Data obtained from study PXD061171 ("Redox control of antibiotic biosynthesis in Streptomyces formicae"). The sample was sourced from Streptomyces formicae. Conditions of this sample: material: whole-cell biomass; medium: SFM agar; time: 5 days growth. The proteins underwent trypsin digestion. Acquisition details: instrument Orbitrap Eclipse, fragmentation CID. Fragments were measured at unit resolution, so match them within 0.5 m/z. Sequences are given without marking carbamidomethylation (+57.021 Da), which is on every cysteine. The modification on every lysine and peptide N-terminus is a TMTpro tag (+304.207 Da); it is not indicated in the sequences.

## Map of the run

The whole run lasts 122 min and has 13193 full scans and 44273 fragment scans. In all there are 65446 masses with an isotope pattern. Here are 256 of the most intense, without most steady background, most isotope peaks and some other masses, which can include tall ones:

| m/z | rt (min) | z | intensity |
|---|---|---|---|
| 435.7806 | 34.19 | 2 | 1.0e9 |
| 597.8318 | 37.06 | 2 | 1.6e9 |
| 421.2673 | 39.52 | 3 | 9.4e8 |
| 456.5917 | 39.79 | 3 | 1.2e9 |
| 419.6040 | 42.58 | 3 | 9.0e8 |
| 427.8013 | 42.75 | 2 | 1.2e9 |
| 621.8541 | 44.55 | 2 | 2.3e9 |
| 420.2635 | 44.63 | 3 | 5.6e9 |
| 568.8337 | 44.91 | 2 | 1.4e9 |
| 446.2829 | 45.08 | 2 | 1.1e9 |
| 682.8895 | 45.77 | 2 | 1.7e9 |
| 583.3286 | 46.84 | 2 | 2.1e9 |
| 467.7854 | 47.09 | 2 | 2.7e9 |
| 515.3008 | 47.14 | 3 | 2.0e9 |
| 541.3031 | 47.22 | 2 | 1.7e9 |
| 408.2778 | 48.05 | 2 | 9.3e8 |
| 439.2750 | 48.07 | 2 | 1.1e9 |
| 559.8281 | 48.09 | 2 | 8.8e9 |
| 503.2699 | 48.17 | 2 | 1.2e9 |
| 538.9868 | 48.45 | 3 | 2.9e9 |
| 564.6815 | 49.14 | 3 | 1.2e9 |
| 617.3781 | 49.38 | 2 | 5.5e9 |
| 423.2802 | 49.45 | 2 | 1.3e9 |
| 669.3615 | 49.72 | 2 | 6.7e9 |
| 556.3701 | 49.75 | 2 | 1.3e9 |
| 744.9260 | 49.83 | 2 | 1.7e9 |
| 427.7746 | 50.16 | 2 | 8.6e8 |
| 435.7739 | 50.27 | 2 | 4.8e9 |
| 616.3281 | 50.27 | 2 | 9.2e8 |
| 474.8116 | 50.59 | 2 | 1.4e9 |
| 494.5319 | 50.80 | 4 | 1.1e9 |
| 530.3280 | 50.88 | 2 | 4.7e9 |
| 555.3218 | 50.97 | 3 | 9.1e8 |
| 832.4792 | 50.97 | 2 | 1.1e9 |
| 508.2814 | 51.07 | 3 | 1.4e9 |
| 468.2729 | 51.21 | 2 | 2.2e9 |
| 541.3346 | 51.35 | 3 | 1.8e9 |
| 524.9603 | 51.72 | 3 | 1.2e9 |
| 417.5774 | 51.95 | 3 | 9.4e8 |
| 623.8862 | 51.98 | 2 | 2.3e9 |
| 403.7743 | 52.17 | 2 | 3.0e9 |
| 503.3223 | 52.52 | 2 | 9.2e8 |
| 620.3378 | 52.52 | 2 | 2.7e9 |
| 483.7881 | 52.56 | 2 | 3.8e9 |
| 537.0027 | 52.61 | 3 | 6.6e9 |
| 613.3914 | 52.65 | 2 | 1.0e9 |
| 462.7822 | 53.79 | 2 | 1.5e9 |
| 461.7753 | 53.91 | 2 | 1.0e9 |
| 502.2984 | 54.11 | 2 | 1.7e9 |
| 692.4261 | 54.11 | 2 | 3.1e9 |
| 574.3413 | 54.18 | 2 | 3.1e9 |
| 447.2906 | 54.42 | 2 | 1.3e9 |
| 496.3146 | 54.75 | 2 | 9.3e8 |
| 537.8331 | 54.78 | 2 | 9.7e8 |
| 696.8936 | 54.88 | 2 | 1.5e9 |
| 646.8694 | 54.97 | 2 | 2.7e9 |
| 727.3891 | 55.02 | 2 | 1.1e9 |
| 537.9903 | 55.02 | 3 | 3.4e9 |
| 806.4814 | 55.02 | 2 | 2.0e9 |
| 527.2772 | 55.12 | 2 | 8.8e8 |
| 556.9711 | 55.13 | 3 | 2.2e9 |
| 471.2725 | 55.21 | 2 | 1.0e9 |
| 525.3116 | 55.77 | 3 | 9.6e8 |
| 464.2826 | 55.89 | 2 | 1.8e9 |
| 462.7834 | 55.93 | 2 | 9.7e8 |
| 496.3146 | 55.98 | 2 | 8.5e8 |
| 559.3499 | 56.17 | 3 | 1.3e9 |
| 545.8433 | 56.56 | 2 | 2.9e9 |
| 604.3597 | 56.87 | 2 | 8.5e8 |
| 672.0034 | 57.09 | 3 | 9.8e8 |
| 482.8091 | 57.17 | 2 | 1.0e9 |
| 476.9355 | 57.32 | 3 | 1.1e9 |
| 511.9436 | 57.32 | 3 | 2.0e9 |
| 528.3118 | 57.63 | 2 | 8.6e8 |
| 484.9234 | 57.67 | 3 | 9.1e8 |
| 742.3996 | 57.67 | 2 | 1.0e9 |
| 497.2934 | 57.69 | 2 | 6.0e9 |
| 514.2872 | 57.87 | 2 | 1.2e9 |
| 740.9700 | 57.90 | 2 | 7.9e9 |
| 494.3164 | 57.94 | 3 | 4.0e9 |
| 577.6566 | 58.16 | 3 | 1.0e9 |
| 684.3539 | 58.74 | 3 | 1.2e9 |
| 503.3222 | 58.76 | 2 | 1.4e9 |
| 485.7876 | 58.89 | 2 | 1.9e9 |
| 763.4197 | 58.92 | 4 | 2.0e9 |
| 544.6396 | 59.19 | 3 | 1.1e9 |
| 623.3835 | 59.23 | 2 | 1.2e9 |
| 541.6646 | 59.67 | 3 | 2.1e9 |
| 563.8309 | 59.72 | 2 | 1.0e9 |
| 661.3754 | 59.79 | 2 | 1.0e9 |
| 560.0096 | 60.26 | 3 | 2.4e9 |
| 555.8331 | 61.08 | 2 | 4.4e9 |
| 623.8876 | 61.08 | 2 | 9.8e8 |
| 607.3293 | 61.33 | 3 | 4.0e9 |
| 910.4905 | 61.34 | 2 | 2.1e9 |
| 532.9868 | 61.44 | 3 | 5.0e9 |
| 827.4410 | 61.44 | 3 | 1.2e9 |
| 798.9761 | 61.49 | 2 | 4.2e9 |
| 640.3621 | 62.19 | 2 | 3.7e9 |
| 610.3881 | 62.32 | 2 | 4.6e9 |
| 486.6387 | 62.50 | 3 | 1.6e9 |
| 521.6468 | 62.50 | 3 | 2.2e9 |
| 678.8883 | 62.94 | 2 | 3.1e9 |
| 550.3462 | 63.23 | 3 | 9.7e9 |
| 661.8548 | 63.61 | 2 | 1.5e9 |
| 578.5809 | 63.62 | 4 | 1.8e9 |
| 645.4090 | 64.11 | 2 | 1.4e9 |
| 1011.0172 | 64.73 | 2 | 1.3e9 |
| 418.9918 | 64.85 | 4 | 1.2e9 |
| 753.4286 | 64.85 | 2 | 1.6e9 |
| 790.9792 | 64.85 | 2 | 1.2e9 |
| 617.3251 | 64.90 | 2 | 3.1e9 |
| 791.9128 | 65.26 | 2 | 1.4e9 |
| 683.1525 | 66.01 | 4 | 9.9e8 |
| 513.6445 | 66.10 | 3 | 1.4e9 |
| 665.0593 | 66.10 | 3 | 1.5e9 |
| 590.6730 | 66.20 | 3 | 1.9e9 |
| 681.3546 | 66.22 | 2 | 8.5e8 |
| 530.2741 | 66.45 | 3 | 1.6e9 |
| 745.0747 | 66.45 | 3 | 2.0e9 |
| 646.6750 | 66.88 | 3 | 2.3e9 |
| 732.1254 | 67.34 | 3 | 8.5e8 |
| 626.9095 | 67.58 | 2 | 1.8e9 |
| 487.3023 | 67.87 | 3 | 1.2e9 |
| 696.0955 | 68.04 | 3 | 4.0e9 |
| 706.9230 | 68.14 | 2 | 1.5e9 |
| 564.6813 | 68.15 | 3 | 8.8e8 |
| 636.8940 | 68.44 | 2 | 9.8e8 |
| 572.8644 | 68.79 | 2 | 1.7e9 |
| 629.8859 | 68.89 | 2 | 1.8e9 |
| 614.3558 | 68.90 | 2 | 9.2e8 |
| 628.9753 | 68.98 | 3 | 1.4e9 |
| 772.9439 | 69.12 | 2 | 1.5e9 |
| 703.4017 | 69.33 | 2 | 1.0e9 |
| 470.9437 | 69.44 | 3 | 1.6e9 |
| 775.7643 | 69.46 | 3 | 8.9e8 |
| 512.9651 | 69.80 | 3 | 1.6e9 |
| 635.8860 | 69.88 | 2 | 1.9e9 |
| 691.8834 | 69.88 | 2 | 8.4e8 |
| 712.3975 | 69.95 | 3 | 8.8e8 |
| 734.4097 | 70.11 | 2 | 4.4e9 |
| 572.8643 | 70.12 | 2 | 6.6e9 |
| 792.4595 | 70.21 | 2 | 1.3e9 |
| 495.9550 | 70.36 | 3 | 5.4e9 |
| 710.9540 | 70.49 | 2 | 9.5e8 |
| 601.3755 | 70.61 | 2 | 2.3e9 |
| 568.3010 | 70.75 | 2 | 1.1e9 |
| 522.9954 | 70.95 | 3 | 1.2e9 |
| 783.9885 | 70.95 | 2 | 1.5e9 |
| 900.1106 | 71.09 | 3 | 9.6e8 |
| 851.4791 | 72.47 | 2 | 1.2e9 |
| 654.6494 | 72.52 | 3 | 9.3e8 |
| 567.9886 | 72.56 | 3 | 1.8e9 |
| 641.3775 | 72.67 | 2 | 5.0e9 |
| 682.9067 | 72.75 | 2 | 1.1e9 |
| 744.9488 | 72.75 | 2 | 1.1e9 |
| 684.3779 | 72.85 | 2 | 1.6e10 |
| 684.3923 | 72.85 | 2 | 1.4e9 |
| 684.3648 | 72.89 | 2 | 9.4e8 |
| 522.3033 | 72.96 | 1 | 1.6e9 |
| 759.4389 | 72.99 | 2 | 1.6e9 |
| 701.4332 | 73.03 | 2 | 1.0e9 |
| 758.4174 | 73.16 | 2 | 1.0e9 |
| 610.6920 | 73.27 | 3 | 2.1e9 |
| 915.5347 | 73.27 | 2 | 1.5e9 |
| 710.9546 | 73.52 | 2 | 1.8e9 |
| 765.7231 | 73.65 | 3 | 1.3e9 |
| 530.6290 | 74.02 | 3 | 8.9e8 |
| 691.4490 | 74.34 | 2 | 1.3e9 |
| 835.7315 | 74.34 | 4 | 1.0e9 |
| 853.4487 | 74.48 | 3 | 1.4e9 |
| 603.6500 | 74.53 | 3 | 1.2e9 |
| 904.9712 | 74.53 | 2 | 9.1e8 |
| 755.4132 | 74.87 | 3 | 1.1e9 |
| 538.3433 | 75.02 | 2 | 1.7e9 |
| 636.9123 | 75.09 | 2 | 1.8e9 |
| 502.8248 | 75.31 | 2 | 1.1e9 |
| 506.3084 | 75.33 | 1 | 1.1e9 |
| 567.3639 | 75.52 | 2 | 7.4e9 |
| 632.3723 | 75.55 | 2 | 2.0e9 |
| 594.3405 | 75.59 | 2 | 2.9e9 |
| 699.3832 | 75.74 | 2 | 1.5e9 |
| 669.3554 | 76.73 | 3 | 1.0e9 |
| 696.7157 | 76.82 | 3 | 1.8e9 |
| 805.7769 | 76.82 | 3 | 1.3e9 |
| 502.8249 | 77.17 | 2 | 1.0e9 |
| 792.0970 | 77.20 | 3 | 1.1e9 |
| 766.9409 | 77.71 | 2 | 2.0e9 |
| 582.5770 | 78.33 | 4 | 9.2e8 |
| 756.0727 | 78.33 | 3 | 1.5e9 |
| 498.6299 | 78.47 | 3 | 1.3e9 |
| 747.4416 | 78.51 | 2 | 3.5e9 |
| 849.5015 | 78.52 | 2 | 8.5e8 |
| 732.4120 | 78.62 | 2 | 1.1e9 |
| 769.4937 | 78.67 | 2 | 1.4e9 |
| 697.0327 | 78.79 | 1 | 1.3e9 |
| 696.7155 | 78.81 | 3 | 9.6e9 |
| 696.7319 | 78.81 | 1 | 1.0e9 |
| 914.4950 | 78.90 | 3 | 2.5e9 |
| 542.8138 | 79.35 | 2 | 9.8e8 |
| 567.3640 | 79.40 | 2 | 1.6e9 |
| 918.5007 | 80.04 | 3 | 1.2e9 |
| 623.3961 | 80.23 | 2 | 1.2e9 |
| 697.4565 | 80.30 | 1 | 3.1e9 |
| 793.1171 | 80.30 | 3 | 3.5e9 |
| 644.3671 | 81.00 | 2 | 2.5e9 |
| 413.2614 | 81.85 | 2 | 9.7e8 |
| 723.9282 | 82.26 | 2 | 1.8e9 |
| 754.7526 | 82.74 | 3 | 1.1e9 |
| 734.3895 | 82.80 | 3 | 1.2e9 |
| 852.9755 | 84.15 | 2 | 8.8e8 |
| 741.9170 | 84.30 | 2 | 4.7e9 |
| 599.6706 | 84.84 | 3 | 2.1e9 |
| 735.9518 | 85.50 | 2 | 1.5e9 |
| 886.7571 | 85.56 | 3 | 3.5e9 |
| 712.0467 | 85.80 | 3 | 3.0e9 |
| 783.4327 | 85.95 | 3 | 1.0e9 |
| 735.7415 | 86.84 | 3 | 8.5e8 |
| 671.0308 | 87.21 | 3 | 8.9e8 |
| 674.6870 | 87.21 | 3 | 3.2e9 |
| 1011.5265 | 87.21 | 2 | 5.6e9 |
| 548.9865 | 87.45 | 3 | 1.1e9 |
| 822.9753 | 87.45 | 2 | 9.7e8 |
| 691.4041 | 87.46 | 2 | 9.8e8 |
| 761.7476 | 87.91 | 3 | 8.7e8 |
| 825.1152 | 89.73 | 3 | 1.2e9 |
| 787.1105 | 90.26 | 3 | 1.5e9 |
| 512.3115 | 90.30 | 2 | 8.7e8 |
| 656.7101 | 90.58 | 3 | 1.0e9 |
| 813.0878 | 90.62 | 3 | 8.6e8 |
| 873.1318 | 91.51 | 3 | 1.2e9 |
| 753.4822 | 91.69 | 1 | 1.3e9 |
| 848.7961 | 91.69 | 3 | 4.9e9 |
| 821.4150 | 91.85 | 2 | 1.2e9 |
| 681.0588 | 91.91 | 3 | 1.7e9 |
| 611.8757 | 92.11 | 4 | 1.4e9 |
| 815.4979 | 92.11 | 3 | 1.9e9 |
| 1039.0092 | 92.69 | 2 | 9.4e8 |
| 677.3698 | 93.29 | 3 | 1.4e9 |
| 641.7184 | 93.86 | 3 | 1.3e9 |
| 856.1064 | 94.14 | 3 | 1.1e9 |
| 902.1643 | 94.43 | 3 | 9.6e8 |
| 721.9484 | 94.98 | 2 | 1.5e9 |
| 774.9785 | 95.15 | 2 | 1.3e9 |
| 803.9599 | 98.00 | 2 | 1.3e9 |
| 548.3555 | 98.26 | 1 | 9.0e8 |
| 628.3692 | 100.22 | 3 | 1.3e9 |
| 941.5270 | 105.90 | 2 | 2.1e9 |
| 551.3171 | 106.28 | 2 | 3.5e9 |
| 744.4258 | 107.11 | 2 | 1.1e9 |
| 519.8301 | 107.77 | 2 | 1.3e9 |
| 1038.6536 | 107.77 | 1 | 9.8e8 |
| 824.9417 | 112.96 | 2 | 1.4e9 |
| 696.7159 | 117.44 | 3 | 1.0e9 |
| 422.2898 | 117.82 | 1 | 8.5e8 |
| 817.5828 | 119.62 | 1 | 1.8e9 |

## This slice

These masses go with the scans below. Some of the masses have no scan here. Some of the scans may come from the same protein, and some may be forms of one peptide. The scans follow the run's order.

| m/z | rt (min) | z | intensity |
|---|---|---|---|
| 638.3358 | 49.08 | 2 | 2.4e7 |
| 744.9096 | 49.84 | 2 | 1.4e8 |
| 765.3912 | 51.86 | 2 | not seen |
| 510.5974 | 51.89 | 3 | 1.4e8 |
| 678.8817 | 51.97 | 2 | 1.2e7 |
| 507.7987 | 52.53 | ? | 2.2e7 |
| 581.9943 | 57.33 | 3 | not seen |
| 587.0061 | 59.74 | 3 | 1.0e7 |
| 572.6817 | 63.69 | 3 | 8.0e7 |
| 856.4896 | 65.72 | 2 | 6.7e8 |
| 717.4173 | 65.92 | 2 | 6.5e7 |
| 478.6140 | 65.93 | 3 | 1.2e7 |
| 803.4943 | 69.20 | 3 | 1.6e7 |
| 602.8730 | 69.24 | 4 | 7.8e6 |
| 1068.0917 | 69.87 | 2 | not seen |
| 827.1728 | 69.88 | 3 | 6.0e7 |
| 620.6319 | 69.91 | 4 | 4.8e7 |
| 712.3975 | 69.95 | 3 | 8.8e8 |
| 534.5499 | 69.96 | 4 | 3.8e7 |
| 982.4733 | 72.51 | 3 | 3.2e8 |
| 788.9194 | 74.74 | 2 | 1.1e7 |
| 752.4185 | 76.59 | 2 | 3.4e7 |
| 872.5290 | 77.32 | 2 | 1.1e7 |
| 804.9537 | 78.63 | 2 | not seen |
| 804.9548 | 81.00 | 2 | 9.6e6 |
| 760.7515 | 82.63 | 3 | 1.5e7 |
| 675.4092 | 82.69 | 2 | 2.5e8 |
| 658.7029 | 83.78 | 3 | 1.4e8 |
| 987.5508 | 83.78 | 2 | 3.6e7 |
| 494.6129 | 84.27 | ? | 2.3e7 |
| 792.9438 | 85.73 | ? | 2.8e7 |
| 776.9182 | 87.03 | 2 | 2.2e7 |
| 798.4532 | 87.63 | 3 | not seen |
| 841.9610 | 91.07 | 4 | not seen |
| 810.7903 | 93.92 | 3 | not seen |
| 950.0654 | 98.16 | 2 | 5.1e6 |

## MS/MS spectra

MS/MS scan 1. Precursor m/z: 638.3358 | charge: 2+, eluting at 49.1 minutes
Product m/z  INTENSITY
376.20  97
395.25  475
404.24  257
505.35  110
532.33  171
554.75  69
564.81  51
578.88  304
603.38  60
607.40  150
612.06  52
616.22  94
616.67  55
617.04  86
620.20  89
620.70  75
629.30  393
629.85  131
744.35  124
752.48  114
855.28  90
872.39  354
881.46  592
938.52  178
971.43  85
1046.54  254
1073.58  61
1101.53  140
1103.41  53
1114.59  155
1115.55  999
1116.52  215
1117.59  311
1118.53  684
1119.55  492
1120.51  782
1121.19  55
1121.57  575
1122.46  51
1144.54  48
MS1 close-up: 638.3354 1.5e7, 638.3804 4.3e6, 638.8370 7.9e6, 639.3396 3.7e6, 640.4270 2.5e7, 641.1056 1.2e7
Fragment annotation: 881.46: b5, 395.25: y3, 629.30: prec-H2O(2+), 872.39: y7, 404.24: b1, 938.52: b6, 532.33: b2, 1101.53: b7, 744.35: y6, 752.48: b4, 376.20: a1, 855.28: y7-NH3, 1073.58: a7
Interpretation: VQGYEGYR - very high, 99%

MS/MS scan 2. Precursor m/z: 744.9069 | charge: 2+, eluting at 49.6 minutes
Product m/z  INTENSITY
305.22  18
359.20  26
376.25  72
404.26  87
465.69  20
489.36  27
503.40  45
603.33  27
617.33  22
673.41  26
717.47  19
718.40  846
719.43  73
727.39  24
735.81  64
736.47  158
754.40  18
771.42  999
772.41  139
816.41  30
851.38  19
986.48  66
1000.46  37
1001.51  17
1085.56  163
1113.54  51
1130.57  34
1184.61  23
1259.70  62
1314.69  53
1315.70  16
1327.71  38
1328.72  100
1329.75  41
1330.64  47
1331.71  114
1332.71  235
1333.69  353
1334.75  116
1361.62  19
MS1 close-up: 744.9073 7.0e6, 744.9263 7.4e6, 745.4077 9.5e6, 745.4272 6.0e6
Fragment annotation: 771.42: y7, 718.40: b4, 772.41: y7 13C, 719.43: b4 13C, 376.25: b1, 735.81: prec-H2O(2+), 1314.69: b10, 1113.54: y10, 1000.46: y9, 489.36: b2, 603.33: b3, 1184.61: b9-NH3, 754.40: y7-NH3, 1001.51: y9 13C, 1315.70: b10 13C
Interpretation: ALNDPNSANLR - very high, 98%

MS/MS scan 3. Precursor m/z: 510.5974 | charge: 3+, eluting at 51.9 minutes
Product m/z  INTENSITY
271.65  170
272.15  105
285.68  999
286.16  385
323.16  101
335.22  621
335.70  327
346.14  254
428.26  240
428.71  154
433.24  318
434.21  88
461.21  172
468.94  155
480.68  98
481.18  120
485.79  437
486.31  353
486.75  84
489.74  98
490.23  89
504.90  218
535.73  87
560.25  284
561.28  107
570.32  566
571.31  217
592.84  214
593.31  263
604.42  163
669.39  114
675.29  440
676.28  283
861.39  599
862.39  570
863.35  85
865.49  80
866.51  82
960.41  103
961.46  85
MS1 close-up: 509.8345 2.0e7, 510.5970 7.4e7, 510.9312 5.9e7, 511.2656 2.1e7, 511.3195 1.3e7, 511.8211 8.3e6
Fragment annotation: 285.68: b3(2+), 335.22: b4(2+), 861.39: y7, 570.32: b3, 675.29: y6, 485.79: b6(2+), 433.24: b2, 560.25: y5, 346.14: y3, 428.26: b5(2+), 504.90: prec-H2O(3+), 571.31: b3 13C, 592.84: b8(2+), 461.21: y4, 271.65: y5-H2O(2+), 481.18: y8(2+), 669.39: b4, 561.28: y5 13C, 960.41: y8, 434.21: b2 13C, 535.73: b7(2+)
Interpretation: GAHVWDVDGNR - very high, 99%

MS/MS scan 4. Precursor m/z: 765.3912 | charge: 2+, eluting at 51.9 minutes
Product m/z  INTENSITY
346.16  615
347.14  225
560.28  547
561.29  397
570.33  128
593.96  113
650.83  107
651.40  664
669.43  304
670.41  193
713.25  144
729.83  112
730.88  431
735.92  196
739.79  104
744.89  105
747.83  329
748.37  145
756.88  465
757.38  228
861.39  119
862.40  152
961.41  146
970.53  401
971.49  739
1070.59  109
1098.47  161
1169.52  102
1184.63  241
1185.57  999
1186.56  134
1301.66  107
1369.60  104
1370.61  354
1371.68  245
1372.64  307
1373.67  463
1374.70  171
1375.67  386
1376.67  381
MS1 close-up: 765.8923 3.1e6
The same neutral mass as scan 3, at another charge and at about the same time. The peaks in common include scan 3's b3, b4, y3, y5 and y7.
Fragment annotation: 651.40: b4-H2O, 346.16: y3, 560.28: y5, 756.88: prec-H2O(2+), 970.53: b6, 669.43: b4, 1184.63: b8, 570.33: b3, 861.39: y7
Interpretation: GAHVWDVDGNR - high, 90%

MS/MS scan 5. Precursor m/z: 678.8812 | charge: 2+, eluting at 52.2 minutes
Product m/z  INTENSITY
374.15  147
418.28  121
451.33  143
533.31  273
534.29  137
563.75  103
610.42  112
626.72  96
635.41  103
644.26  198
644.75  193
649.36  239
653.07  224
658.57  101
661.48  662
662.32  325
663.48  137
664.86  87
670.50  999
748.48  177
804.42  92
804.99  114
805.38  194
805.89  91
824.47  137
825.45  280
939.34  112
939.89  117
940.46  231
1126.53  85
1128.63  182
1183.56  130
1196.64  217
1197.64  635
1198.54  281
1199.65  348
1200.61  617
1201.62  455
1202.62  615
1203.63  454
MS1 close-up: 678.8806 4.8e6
Fragment annotation: 533.31: b2, 644.26: b3-H2O, 374.15: y4, 824.47: y8, 418.28: b1, 939.34: y9
Interpretation: IDELHAAAGR - very high, 98%

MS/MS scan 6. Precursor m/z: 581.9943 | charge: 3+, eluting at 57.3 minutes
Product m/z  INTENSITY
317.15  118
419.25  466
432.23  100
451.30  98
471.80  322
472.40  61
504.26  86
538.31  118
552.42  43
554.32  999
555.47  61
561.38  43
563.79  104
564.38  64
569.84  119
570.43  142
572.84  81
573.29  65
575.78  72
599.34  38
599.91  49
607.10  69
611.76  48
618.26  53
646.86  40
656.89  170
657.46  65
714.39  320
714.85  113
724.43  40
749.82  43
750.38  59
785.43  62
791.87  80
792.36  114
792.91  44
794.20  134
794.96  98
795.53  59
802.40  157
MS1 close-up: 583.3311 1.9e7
Fragment annotation: 471.80: b6(2+), 714.39: b11(2+), 656.89: b10(2+), 802.40: y8, 317.15: y3, 563.79: b8(2+), 432.23: y4, 657.46: b3, 618.26: y6, 749.82: b12(2+), 599.34: b9(2+)
Interpretation: RVPVADLAADDAAR - very high, 99%

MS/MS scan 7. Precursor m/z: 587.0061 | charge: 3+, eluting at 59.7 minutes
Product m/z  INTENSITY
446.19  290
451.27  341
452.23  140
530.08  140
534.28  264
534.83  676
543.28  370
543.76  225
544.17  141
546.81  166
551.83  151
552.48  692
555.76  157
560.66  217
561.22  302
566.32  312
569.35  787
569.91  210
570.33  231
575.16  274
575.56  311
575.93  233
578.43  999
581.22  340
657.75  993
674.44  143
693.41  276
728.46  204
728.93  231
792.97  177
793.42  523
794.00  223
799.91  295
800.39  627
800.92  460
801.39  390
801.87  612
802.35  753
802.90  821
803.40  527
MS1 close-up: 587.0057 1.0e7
Fragment annotation: 657.75: b9(2+), 793.42: b12(2+), 543.28: b7(2+), 581.22: prec-H2O(3+), 446.19: y4, 575.16: y5, 728.46: b11(2+), 551.83: y10(2+), 674.44: y6
Interpretation: VRPSIVEVEAAER - high, 95%

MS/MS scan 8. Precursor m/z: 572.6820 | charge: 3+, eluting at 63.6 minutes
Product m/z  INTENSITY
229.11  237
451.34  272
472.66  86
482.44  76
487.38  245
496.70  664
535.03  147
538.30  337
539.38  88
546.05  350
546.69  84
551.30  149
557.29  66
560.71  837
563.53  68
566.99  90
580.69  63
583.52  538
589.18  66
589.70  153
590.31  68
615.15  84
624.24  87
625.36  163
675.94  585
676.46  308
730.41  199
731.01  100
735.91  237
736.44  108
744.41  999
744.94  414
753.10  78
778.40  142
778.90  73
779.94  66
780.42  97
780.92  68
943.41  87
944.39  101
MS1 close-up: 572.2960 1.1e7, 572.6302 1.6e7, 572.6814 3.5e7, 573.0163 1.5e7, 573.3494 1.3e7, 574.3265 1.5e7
Fragment annotation: 744.41: b8(2+), 496.70: b8(3+), 675.94: b7(2+), 583.52: b5(2+), 735.91: b8-NH3(2+) or b8-H2O(2+), 229.11: y2, 551.30: y5, 566.99: prec-H2O(3+), 482.44: b3(2+)
Interpretation: KILSDANHPL - low, 40%

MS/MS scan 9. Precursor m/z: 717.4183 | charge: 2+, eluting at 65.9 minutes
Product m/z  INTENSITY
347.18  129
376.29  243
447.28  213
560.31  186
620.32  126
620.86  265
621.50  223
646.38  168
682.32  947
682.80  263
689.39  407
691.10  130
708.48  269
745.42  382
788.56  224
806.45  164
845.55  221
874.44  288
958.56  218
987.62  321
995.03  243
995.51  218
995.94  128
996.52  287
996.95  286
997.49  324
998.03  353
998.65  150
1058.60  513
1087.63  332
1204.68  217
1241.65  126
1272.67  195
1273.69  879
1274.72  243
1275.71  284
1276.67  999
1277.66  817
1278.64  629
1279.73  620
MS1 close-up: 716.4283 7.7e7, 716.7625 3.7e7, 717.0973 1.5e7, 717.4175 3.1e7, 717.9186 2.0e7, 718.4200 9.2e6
Fragment annotation: 1058.60: y10, 689.39: b4, 745.42: y7, 1087.63: b8, 987.62: y9, 874.44: y8, 708.48: prec-H2O(2+), 376.29: b1, 788.56: b5, 845.55: b6, 958.56: b7, 447.28: b2, 560.31: b3, 646.38: y6, 347.18: y3, 1241.65: b10-H2O
Interpretation: AAIEVGIETAR - very high, 99%

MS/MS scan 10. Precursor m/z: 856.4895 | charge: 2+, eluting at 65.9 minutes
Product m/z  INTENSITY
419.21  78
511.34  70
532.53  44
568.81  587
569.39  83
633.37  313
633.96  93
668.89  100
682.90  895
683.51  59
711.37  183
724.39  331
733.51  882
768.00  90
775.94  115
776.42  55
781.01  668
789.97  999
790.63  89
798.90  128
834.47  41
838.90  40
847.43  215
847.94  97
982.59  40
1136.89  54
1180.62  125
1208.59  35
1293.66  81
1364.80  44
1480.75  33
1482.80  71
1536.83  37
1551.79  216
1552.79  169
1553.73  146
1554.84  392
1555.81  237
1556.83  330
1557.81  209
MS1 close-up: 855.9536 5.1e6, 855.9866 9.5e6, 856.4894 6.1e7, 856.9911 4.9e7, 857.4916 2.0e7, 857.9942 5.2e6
Fragment annotation: nothing assigned
Interpretation: unassigned

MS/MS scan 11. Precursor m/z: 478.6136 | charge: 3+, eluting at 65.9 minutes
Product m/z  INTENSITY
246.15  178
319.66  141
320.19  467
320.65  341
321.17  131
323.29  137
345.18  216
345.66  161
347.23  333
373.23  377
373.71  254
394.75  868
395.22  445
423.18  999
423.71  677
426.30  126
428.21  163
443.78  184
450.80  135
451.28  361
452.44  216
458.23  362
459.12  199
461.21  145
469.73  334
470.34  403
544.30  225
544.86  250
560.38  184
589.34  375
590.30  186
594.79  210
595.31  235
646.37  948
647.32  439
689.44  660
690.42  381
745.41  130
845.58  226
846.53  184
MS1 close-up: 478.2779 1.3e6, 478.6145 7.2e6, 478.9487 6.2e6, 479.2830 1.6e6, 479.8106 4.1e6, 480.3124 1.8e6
Same neutral mass as scan 9, in a different charge state and at about the same time. The peaks in common include that scan's b3, b4, b6, y3, y6 and y7.
Fragment annotation: 423.18: b6(2+), 646.37: y6, 394.75: b5(2+), 689.44: b4, 647.32: y6 13C, 690.42: b4 13C, 373.23: y7(2+), 589.34: y5, 347.23: y3, 595.31: b9(2+), 845.58: b6, 544.30: b8(2+), 590.30: y5 13C, 560.38: b3, 246.15: y2, 745.41: y7
Interpretation: AAIEVGIETAR - very high, 99%

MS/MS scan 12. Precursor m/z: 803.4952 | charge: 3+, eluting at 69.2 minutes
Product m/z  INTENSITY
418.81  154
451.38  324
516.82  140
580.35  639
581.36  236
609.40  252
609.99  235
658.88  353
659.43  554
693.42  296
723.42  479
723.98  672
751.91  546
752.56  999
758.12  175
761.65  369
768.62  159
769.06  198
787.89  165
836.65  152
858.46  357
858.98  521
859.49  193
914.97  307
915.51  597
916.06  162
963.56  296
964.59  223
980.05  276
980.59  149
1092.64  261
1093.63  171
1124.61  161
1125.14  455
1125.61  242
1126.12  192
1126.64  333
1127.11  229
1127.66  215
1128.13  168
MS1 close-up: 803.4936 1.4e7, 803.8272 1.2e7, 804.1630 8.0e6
Fragment annotation: 580.35: y2, 915.51: b12(2+), 751.91: b9(2+), 858.98: b11(2+), 723.42: b8(2+), 658.88: b7(2+), 451.38: y1, 693.42: y3, 963.56: y6, 980.05: b13(2+), 1092.64: y7, 609.40: b6(2+), 581.36: y2 13C, 964.59: y6 13C, 1093.63: y7 13C, 418.81: b2(2+), 836.65: y13(2+) or b2, 516.82: b4(2+)
Interpretation: KVPVNAVEGVNIEK - very high, 99%

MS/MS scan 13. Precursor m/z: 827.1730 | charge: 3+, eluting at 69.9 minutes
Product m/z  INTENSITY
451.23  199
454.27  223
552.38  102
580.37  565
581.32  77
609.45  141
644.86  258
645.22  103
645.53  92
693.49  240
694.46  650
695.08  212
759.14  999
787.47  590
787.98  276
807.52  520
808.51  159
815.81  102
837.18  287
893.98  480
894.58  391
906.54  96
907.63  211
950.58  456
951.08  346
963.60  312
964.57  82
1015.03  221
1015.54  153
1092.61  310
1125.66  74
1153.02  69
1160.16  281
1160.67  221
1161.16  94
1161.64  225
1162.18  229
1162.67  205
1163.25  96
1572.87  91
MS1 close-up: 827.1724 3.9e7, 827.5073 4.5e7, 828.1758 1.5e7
Compared with scan 12, the neutral mass is about 71.03 Da heavier. The peaks in common include that scan's y1, y2, y3, y6 and y7. Moved by the same mass, divided by the ion's charge: that scan's b4(2+) to 552.38 (b5(2+) here), b6(2+) to 644.86 (b7(2+) here), b7(2+) to 694.46 (b8(2+) here), b8(2+) to 759.14 (b9(2+) here), b12(2+) to 950.58 (b13(2+) here).
Fragment annotation: 759.14: b9(2+), 694.46: b8(2+), 580.37: y2, 807.52: y4, 893.98: b12(2+), 950.58: b13(2+), 963.60: y6, 1092.61: y7, 837.18: b11(2+), 787.98: b10(2+), 644.86: b7(2+), 693.49: y3, 454.27: b3(2+) or y5(2+), 1015.03: b14(2+), 907.63: b3, 451.23: y1, 609.45: b6(2+), 552.38: b5(2+), 906.54: y5, 1572.87: y12, 964.57: y6 13C, 581.32: y2 13C
Interpretation: AKVPVNAVEGVNIEK - very high, 99%

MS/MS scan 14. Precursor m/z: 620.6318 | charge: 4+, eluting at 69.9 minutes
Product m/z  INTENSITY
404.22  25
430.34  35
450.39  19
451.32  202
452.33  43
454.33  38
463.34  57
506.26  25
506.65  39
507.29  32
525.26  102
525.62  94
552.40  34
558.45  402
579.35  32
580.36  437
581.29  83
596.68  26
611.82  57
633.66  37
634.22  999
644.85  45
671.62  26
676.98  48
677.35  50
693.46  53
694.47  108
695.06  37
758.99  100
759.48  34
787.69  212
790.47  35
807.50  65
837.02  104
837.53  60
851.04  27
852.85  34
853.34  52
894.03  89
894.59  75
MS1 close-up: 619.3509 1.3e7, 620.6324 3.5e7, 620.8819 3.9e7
The same neutral mass as scan 13, at another charge and at about the same time. Shared peaks include scan 13's b8(2+), b9(2+), b10(2+), b12(2+), y1, y2, y3 and y4.
Fragment annotation: 580.36: y2, 787.69: b10(2+), 451.32: y1, 694.47: b8(2+), 758.99: b9(2+), 894.03: b12(2+), 581.29: y2 13C, 807.50: y4, 693.46: y3, 452.33: y1 13C
Interpretation: AKVPVNAVEGVNIEK - very high, 99%

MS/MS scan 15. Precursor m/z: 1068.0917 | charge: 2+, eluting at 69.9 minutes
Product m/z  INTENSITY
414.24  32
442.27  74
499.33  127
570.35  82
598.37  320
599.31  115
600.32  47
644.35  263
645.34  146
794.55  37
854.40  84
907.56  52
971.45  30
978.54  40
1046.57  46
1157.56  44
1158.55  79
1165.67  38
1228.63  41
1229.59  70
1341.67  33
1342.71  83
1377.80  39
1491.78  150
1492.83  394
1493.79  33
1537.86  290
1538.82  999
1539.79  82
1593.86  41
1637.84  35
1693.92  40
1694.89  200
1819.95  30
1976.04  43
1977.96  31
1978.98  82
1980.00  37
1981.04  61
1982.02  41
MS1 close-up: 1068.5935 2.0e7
Fragment annotation: 598.37: b3, 1537.86: y15, 644.35: y6, 1491.78: b12, 645.34: y6 13C, 499.33: b2, 599.31: b3 13C, 854.40: y8-H2O, 570.35: a3, 442.27: b1, 907.56: b6, 1157.56: y11, 1228.63: y12, 1693.92: y17, 978.54: b7, 794.55: b5, 1341.67: y13, 414.24: a1, 971.45: y9
Interpretation: HGVPVLAGEVIDTPEAAR - high, 90%

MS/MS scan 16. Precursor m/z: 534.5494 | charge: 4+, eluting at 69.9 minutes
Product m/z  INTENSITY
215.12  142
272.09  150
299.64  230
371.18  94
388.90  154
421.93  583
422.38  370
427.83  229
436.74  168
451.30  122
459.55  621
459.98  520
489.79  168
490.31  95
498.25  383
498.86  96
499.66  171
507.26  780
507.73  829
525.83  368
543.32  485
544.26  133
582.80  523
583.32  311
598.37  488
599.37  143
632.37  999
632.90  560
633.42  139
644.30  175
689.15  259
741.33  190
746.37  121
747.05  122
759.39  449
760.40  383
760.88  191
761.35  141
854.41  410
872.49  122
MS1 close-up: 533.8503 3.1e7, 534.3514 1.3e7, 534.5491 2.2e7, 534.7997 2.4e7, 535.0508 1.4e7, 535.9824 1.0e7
Fragment annotation: 632.37: b10(2+), 582.80: b9(2+), 598.37: b3, 543.32: y5, 759.39: y7, 689.15: b11(2+), 299.64: b3(2+), 741.33: y7-H2O, 644.30: y6, 436.74: y8(2+), 489.79: b7(2+), 272.09: y5(2+), 599.37: b3 13C, 544.26: y5 13C, 872.49: y8, 746.37: b12(2+)
Interpretation: HGVPVLAGEVIDTPEAAR - high, 90%

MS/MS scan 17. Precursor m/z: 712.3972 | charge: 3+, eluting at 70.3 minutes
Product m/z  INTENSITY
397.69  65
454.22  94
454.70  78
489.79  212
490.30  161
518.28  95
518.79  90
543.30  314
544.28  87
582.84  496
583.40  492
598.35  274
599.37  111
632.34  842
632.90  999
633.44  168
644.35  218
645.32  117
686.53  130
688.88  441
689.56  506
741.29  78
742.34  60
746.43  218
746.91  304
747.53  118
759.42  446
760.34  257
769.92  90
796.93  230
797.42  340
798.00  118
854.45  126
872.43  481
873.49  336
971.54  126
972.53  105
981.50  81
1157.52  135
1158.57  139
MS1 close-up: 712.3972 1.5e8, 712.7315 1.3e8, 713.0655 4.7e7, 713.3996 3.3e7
Same neutral mass as scan 15, at another charge and at about the same time. Shared peaks include scan 15's b3, y6, y9 and y11.
Fragment annotation: 632.34: b10(2+), 582.84: b9(2+), 872.43: y8, 759.42: y7, 688.88: b11(2+), 797.42: b13(2+), 873.49: y8 13C, 543.30: y5, 746.91: b12(2+), 598.35: b3, 760.34: y7 13C, 644.35: y6, 489.79: b7(2+), 1157.52: y11, 971.54: y9, 854.45: y8-H2O, 645.32: y6 13C, 599.37: b3 13C, 518.28: b8(2+), 454.22: b6(2+), 544.28: y5 13C, 981.50: b17(2+), 741.29: y7-H2O, 397.69: b5(2+)
Interpretation: HGVPVLAGEVIDTPEAAR - very high, 99%

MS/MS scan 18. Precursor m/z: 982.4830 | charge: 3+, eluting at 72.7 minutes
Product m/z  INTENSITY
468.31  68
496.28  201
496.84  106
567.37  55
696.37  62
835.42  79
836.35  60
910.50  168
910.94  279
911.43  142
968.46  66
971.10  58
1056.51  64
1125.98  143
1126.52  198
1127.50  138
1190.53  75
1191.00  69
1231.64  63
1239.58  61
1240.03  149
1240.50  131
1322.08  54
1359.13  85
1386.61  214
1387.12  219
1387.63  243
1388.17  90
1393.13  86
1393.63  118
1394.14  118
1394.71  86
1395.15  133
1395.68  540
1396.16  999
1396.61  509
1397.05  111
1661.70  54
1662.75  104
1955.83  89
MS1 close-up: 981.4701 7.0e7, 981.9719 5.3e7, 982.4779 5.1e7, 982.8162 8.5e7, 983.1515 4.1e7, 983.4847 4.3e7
Fragment annotation: 910.94: y16(2+), 1386.61: b22(2+), 496.28: y8(2+), 1126.52: b7, 1125.98: y20(2+), 1127.50: b7 13C, 1240.50: b20(2+), 835.42: y7, 1190.53: y21(2+), 468.31: b1, 968.46: y17(2+), 1056.51: b16(2+), 696.37: b3, 1239.58: y22(2+), 567.37: b2, 1322.08: b21(2+), 1661.70: y14
Interpretation: YVENSNDSAWLANADRPITGYER - very high, 99%

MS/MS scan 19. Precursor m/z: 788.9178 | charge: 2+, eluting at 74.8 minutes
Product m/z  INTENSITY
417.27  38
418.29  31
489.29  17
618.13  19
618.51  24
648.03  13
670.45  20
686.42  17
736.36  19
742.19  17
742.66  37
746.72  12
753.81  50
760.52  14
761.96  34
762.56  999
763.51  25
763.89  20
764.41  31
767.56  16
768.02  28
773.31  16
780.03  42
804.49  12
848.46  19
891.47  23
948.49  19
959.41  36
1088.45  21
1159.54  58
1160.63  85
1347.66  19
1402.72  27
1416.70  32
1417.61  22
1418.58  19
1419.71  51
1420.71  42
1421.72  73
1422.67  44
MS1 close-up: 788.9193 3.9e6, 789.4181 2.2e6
Fragment annotation: 1160.63: b8, 1159.54: y10, 780.03: prec-H2O(2+), 417.27: y3, 959.41: y8, 418.29: b1, 1402.72: b10, 618.51: b3, 891.47: b5, 1088.45: y9, 948.49: b6, 489.29: b2, 804.49: b4
Interpretation: LAEWSGPDLER - very high, 99%

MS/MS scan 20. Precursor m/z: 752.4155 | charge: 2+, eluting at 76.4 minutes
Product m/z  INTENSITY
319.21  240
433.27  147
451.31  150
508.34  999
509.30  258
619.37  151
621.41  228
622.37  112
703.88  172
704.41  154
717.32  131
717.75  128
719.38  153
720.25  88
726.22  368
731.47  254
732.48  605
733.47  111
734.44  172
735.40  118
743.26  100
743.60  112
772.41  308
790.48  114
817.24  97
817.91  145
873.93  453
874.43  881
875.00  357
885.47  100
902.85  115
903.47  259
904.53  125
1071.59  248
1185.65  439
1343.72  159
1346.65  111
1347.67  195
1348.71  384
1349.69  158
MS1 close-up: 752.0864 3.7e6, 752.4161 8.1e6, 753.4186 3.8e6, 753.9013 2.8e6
Fragment annotation: 732.48: b3, 1185.65: b8, 772.41: y8, 1071.59: y10, 319.21: y3, 704.41: a3, 619.37: b2, 433.27: b1, 743.60: prec-H2O(2+), 733.47: b3 13C, 885.47: y9
Interpretation: QWLPGLADGSR - high, 90%

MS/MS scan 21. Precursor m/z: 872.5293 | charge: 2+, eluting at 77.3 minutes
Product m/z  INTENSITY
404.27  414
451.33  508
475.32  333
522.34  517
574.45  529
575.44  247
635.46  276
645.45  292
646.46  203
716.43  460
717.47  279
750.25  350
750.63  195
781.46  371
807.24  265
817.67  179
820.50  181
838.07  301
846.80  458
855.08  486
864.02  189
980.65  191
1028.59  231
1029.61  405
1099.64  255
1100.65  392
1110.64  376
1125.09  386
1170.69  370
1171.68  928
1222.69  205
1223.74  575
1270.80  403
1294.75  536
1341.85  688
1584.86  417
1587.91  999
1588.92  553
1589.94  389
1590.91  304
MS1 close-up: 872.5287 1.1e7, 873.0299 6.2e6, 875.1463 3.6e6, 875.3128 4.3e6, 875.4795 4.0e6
Fragment annotation: 574.45: b3, 522.34: y2, 451.33: y1, 716.43: b5, 404.27: b1, 1170.69: y8, 475.32: b2, 645.45: b4, 717.47: b5 13C, 635.46: y3, 1099.64: y7, 575.44: b3 13C, 1028.59: y6, 1222.69: b9, 980.65: b7
Interpretation: VAVAAYTEIAK - very high, 99%

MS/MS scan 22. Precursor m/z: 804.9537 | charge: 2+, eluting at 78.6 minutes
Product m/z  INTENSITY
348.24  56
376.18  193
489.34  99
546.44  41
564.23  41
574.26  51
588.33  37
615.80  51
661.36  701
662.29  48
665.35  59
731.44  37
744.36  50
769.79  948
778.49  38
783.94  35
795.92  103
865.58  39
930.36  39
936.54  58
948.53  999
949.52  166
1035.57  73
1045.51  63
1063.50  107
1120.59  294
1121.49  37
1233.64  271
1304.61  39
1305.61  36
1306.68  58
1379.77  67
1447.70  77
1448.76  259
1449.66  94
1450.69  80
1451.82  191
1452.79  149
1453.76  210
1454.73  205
Fragment annotation: 948.53: y10, 661.36: b4, 1120.59: y12, 1233.64: y13, 376.18: b1, 949.52: y10 13C, 1063.50: y11, 795.92: prec-H2O(2+), 489.34: b2, 1035.57: b8, 1045.51: y11-H2O, 1306.68: b11, 936.54: b7, 348.24: a1, 574.26: y6, 744.36: y8, 662.29: b4 13C, 546.44: b3, 930.36: y10-H2O, 865.58: b6, 1121.49: y12 13C
Interpretation: ALGN[+0.9840]GFAVSALAGR - very high, 99%

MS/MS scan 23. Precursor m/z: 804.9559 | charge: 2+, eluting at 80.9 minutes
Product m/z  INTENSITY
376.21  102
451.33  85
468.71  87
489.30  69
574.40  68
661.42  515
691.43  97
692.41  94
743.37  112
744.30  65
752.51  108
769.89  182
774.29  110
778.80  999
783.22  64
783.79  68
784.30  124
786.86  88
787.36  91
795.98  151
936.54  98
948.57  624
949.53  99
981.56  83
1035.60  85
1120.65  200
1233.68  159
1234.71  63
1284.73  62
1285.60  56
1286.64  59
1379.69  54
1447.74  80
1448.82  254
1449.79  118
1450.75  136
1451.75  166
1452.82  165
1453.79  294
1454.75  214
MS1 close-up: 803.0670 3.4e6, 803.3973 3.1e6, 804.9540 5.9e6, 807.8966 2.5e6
The same precursor as scan 22, but 2 min later. Shared peaks include that scan's b2, b4, b7, b8, y6, y10, y12 and y13.
Fragment annotation: 948.57: y10, 661.42: b4, 1120.65: y12, 1233.68: y13, 795.98: prec-H2O(2+), 376.21: b1, 949.53: y10 13C, 936.54: b7, 1035.60: b8, 489.30: b2, 574.40: y6, 1234.71: y13 13C
Interpretation: ALGN[+0.9840]GFAVSALAGR - high, 85%

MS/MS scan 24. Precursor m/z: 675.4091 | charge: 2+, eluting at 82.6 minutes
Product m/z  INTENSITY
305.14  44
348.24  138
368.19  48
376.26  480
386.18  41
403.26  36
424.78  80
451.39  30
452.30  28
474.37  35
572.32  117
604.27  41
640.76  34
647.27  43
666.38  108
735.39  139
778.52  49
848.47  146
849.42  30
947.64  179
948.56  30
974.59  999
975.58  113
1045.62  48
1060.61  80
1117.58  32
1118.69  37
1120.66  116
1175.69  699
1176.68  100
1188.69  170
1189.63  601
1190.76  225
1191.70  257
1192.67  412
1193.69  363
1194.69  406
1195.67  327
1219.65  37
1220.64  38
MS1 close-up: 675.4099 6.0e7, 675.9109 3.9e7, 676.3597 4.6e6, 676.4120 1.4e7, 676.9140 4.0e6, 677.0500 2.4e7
Fragment annotation: 974.59: y8, 1175.69: b8, 376.26: b1, 947.64: b6, 848.47: b5, 735.39: b4, 348.24: a1, 572.32: b3, 975.58: y8 13C, 666.38: prec-H2O(2+), 1176.68: b8 13C, 1060.61: b7, 778.52: y6, 386.18: y3-NH3, 403.26: y3, 948.56: b6 13C, 849.42: b5 13C
Interpretation: APVYLVLDR - very high, 99%

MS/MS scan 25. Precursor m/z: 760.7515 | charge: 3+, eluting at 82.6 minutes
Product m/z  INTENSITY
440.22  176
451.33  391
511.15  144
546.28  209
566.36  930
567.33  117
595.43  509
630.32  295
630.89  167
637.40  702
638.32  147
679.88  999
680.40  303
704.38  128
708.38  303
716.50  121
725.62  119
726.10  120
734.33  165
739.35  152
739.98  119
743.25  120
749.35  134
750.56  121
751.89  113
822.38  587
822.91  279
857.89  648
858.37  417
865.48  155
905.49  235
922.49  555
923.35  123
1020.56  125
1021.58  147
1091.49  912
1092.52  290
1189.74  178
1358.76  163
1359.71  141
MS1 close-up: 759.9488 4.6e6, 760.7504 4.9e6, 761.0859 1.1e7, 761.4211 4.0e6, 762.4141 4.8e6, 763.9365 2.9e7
Fragment annotation: 679.88: b11(2+), 566.36: y2, 1091.49: b8, 637.40: y3, 857.89: b15(2+), 822.38: b14(2+), 922.49: y6, 595.43: y9(2+), 451.33: y1, 708.38: b12(2+), 630.32: b10(2+), 1092.52: b8 13C, 905.49: b6, 546.28: b8(2+), 1189.74: y9, 630.89: y10(2+), 1358.76: b11, 865.48: y5, 638.32: y3 13C, 1021.58: y7, 1359.71: b11 13C, 749.35: b4, 1020.56: b7, 923.35: y6 13C, 567.33: y2 13C
Interpretation: MLEAGVDAPAVGDLADK - very high, 99%

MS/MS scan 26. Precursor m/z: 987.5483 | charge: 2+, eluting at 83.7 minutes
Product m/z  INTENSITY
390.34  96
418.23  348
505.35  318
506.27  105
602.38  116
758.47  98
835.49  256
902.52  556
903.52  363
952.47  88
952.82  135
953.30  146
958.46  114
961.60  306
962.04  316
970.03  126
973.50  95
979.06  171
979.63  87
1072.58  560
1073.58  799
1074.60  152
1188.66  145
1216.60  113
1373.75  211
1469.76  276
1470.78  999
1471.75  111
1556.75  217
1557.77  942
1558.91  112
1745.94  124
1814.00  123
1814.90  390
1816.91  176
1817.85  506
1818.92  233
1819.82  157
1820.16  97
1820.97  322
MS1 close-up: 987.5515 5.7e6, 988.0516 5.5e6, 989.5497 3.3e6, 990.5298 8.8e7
Fragment annotation: 1072.58: y12, 902.52: b6, 903.52: b6 13C, 418.23: b1, 505.35: b2, 1469.76: y16, 1556.75: y17, 1074.60: b8, 1188.66: a10, 602.38: y6 or b3, 1216.60: b10, 506.27: b2 13C, 758.47: y8, 390.34: a1, 973.50: b7
Interpretation: LSPNADATAAGVLGSLGR - high, 90%

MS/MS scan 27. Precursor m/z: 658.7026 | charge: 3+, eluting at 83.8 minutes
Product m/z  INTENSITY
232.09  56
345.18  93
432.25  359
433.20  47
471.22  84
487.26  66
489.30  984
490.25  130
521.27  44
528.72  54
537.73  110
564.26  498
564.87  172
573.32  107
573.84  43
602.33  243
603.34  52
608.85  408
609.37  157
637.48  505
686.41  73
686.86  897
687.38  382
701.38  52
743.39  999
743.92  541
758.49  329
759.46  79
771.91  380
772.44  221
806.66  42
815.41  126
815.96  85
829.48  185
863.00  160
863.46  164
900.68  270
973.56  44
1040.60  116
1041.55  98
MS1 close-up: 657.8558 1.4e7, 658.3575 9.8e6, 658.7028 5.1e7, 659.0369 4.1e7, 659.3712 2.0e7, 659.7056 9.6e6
Fragment annotation: 743.39: b13(2+), 489.30: y5, 686.86: y15(2+) or b12(2+), 637.48: b11(2+), 564.26: b9-H2O(2+), 608.85: b10(2+), 771.91: b14(2+), 432.25: y4, 758.49: y8, 900.68: b17(2+), 602.33: y6, 829.48: y9, 863.00: b16-H2O(2+), 490.25: y5 13C, 815.41: b15(2+), 573.32: b9(2+), 345.18: y3, 471.22: y5-H2O, 232.09: y2, 603.34: y6 13C, 701.38: y7, 433.20: y4 13C, 973.56: b7, 806.66: b15-H2O(2+)
Interpretation: LSPNADATAAGVLGSLGR - very high, 99%

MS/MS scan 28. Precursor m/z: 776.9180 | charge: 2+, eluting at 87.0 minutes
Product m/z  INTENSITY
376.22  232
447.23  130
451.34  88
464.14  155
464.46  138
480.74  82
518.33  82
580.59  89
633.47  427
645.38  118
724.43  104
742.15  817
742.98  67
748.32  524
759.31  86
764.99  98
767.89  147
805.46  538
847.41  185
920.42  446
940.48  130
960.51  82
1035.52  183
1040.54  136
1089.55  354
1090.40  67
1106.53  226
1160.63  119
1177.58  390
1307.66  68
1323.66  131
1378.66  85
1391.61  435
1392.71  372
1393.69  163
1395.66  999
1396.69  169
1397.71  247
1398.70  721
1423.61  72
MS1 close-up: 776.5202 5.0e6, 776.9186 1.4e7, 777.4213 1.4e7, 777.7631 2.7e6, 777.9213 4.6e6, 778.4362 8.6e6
Fragment annotation: nothing assigned
Interpretation: not identified

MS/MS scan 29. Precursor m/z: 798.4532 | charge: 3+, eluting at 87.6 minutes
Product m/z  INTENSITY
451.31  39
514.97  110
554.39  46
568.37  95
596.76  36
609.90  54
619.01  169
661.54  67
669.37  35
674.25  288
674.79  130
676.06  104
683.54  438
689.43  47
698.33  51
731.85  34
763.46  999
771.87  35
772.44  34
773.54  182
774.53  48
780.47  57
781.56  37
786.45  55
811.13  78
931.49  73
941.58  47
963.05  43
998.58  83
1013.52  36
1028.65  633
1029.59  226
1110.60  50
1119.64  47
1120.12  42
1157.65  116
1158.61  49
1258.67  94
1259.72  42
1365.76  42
Fragment annotation: 763.46: y7, 1028.65: y10, 683.54: b10(2+), 674.25: b10-H2O(2+), 1029.59: y10 13C, 773.54: b4, 619.01: b9(2+), 1157.65: y11, 514.97: y10(2+), 568.37: b8(2+), 1258.67: y12, 998.58: b7, 811.13: y16(2+), 931.49: y9, 780.47: b12(2+), 698.33: y13(2+), 1110.60: b19(2+), 1158.61: y11 13C, 774.53: b4 13C, 941.58: b6, 1365.76: b10, 1259.72: y12 13C, 731.85: b11(2+)
Interpretation: LILEPAGHTEPPAGYLAALR - very high, 99%

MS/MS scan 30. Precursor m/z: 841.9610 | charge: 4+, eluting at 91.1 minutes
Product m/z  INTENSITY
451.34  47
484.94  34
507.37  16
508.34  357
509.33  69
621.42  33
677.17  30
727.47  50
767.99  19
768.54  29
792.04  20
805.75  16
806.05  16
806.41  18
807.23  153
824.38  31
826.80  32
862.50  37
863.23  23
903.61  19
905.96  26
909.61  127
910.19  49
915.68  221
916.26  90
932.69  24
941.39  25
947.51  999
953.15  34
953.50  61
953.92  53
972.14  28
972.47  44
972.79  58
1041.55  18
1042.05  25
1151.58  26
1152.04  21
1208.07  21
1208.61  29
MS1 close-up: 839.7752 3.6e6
Fragment annotation: 947.51: y16-H2O(2+), 508.34: y2, 509.33: y2 13C, 727.47: b8(2+), 451.34: y1, 862.50: b11(2+), 484.94: b3(2+), 621.42: y3, 1151.58: b17(2+), 905.96: b12(2+), 932.69: y6-H2O, 1208.07: b18(2+)
Interpretation: CAKPDTATQAASN[+0.9840]GVGYLLDTLGK - high, 90%

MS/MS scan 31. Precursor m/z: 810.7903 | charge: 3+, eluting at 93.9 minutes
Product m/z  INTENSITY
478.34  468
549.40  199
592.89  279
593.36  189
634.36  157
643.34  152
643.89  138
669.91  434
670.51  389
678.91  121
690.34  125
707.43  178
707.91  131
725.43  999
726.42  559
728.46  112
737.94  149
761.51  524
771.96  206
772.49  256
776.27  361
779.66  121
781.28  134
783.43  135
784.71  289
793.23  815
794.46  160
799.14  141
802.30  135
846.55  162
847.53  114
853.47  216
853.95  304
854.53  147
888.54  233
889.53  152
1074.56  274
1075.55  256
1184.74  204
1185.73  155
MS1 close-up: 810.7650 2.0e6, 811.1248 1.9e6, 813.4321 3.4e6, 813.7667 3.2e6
Fragment annotation: 725.43: y7, 793.23: y16(2+), 726.42: y7 13C, 669.91: b11-H2O(2+), 853.95: b14(2+), 1074.56: y10, 888.54: y8, 771.96: b13(2+), 1184.74: b9, 846.55: b5, 634.36: b10-H2O(2+), 1185.73: b9 13C, 643.34: b10(2+), 889.53: y8 13C, 678.91: b11(2+), 847.53: b5 13C
Interpretation: VLESLGPAITAGEYPPGSVLR - high, 90%

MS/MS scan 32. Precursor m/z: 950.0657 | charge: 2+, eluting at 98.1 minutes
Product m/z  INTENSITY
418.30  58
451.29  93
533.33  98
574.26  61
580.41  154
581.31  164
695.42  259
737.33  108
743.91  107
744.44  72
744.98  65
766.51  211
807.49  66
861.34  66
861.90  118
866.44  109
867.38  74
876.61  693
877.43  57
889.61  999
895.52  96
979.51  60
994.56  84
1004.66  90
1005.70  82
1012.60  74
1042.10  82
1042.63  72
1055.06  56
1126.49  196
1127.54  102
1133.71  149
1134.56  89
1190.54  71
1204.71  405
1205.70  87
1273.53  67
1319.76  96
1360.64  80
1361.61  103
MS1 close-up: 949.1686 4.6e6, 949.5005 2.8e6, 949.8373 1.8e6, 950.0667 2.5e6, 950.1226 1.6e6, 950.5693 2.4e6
Fragment annotation: nothing assigned
Interpretation: no reliable match

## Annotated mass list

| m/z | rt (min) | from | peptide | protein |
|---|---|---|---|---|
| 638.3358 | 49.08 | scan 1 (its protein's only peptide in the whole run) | VQGYEGYR | DUF3068 domain-containing protein (A0A291Q7P8) (rests on one peptide) |
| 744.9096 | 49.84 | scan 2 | ALNDPNSANLR | Penicillin amidase (A0A291QME1) |
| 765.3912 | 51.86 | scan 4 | GAHVWDVDGNR | Glutamate-1-semialdehyde aminotransferase (A0A291Q0Z0) |
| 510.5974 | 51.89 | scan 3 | GAHVWDVDGNR | Glutamate-1-semialdehyde aminotransferase (A0A291Q0Z0) |
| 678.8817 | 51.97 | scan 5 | IDELHAAAGR | VWFA domain-containing protein (A0A291QCI0) |
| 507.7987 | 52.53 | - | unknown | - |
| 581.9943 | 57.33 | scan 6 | RVPVADLAADDAAR | Penicillin amidase (A0A291QME1) |
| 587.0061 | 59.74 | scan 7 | VRPSIVEVEAAER | Glutamate-1-semialdehyde aminotransferase (A0A291Q0Z0) |
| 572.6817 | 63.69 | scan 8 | KILSDANHPL (only a guess) | sucC, if the peptide is right |
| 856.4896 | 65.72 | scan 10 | unknown | - |
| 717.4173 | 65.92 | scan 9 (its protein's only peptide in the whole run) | AAIEVGIETAR | cobT (rests on one peptide) |
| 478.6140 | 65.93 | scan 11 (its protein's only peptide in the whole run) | AAIEVGIETAR | cobT (rests on one peptide) |
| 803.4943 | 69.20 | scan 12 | KVPVNAVEGVNIEK | sucC |
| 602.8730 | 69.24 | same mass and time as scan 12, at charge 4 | KVPVNAVEGVNIEK | sucC |
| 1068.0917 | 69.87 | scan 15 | HGVPVLAGEVIDTPEAAR | sucC |
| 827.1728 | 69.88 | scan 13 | AKVPVNAVEGVNIEK | sucC |
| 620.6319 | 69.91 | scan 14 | AKVPVNAVEGVNIEK | sucC |
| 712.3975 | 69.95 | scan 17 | HGVPVLAGEVIDTPEAAR | sucC |
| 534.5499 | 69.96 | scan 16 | HGVPVLAGEVIDTPEAAR | sucC |
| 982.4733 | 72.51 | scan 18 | YVENSNDSAWLANADRPITGYER | Penicillin amidase (A0A291QME1) |
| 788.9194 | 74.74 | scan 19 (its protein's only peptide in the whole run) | LAEWSGPDLER | Transcriptional regulator, MarR family (A0A291QIS0) (rests on one peptide) |
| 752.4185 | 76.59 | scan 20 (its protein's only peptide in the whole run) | QWLPGLADGSR | Butyryl-CoA dehydrogenase (A0A291QA75) (rests on one peptide) |
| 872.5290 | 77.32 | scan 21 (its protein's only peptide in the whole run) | VAVAAYTEIAK | Bacterioferritin (A0A291Q0E6) (rests on one peptide) |
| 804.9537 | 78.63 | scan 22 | ALGN[+0.9840]GFAVSALAGR | Glutamate-1-semialdehyde aminotransferase (A0A291Q0Z0) |
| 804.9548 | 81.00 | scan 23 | ALGN[+0.9840]GFAVSALAGR | Glutamate-1-semialdehyde aminotransferase (A0A291Q0Z0) |
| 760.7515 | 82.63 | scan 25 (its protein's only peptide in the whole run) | MLEAGVDAPAVGDLADK | Uncharacterized protein (A0A291Q5F9) (rests on one peptide) |
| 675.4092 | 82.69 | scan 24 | APVYLVLDR | VWFA domain-containing protein (A0A291QCI0) |
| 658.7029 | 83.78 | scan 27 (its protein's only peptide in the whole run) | LSPNADATAAGVLGSLGR | Putative secreted protein (A0A291Q6R1) (rests on one peptide) |
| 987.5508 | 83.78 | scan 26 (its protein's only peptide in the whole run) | LSPNADATAAGVLGSLGR | Putative secreted protein (A0A291Q6R1) (rests on one peptide) |
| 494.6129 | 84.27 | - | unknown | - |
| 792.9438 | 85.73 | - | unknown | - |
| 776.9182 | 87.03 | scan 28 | unknown | - |
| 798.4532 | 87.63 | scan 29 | LILEPAGHTEPPAGYLAALR | Glutamate-1-semialdehyde aminotransferase (A0A291Q0Z0) |
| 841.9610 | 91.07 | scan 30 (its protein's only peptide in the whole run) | CAKPDTATQAASN[+0.9840]GVGYLLDTLGK | Putative secreted protein (A0A291Q6R1) (rests on one peptide) |
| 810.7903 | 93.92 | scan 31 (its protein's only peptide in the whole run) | VLESLGPAITAGEYPPGSVLR | Transcriptional regulator, GntR family (A0A291Q4A6) (rests on one peptide) |
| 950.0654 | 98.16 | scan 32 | unknown | - |

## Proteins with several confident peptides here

- Scans 2, 6 and 18: 3 peptides of Penicillin amidase (KY5_7669c, A0A291QME1). These scans cover residues 381-391, 502-524 and 566-579 of its 800 residues.
- Scans 3, 4, 7, 22, 23 and 29: 4 peptides of Glutamate-1-semialdehyde aminotransferase (KY5_0147c, A0A291Q0Z0). These scans cover residues 58-68, 103-115, 210-229 and 271-284 of its 450 residues.
- Scans 5 and 24: 2 peptides of VWFA domain-containing protein (KY5_4166c, A0A291QCI0). These scans cover residues 425-433 and 490-499 of its 609 residues.
- Scans 12, 13, 14, 15, 16 and 17: 3 peptides of Succinate--CoA ligase [ADP-forming] subunit beta (sucC, A0A291QEH8). These scans cover residues 15-32 and 138-152 of its 392 residues. Scan 8 may belong here too.
- Scans 26, 27 and 30: 2 peptides of Putative secreted protein (KY5_2393, A0A291Q6R1). These scans cover residues 243-260 and 277-300 of its 446 residues.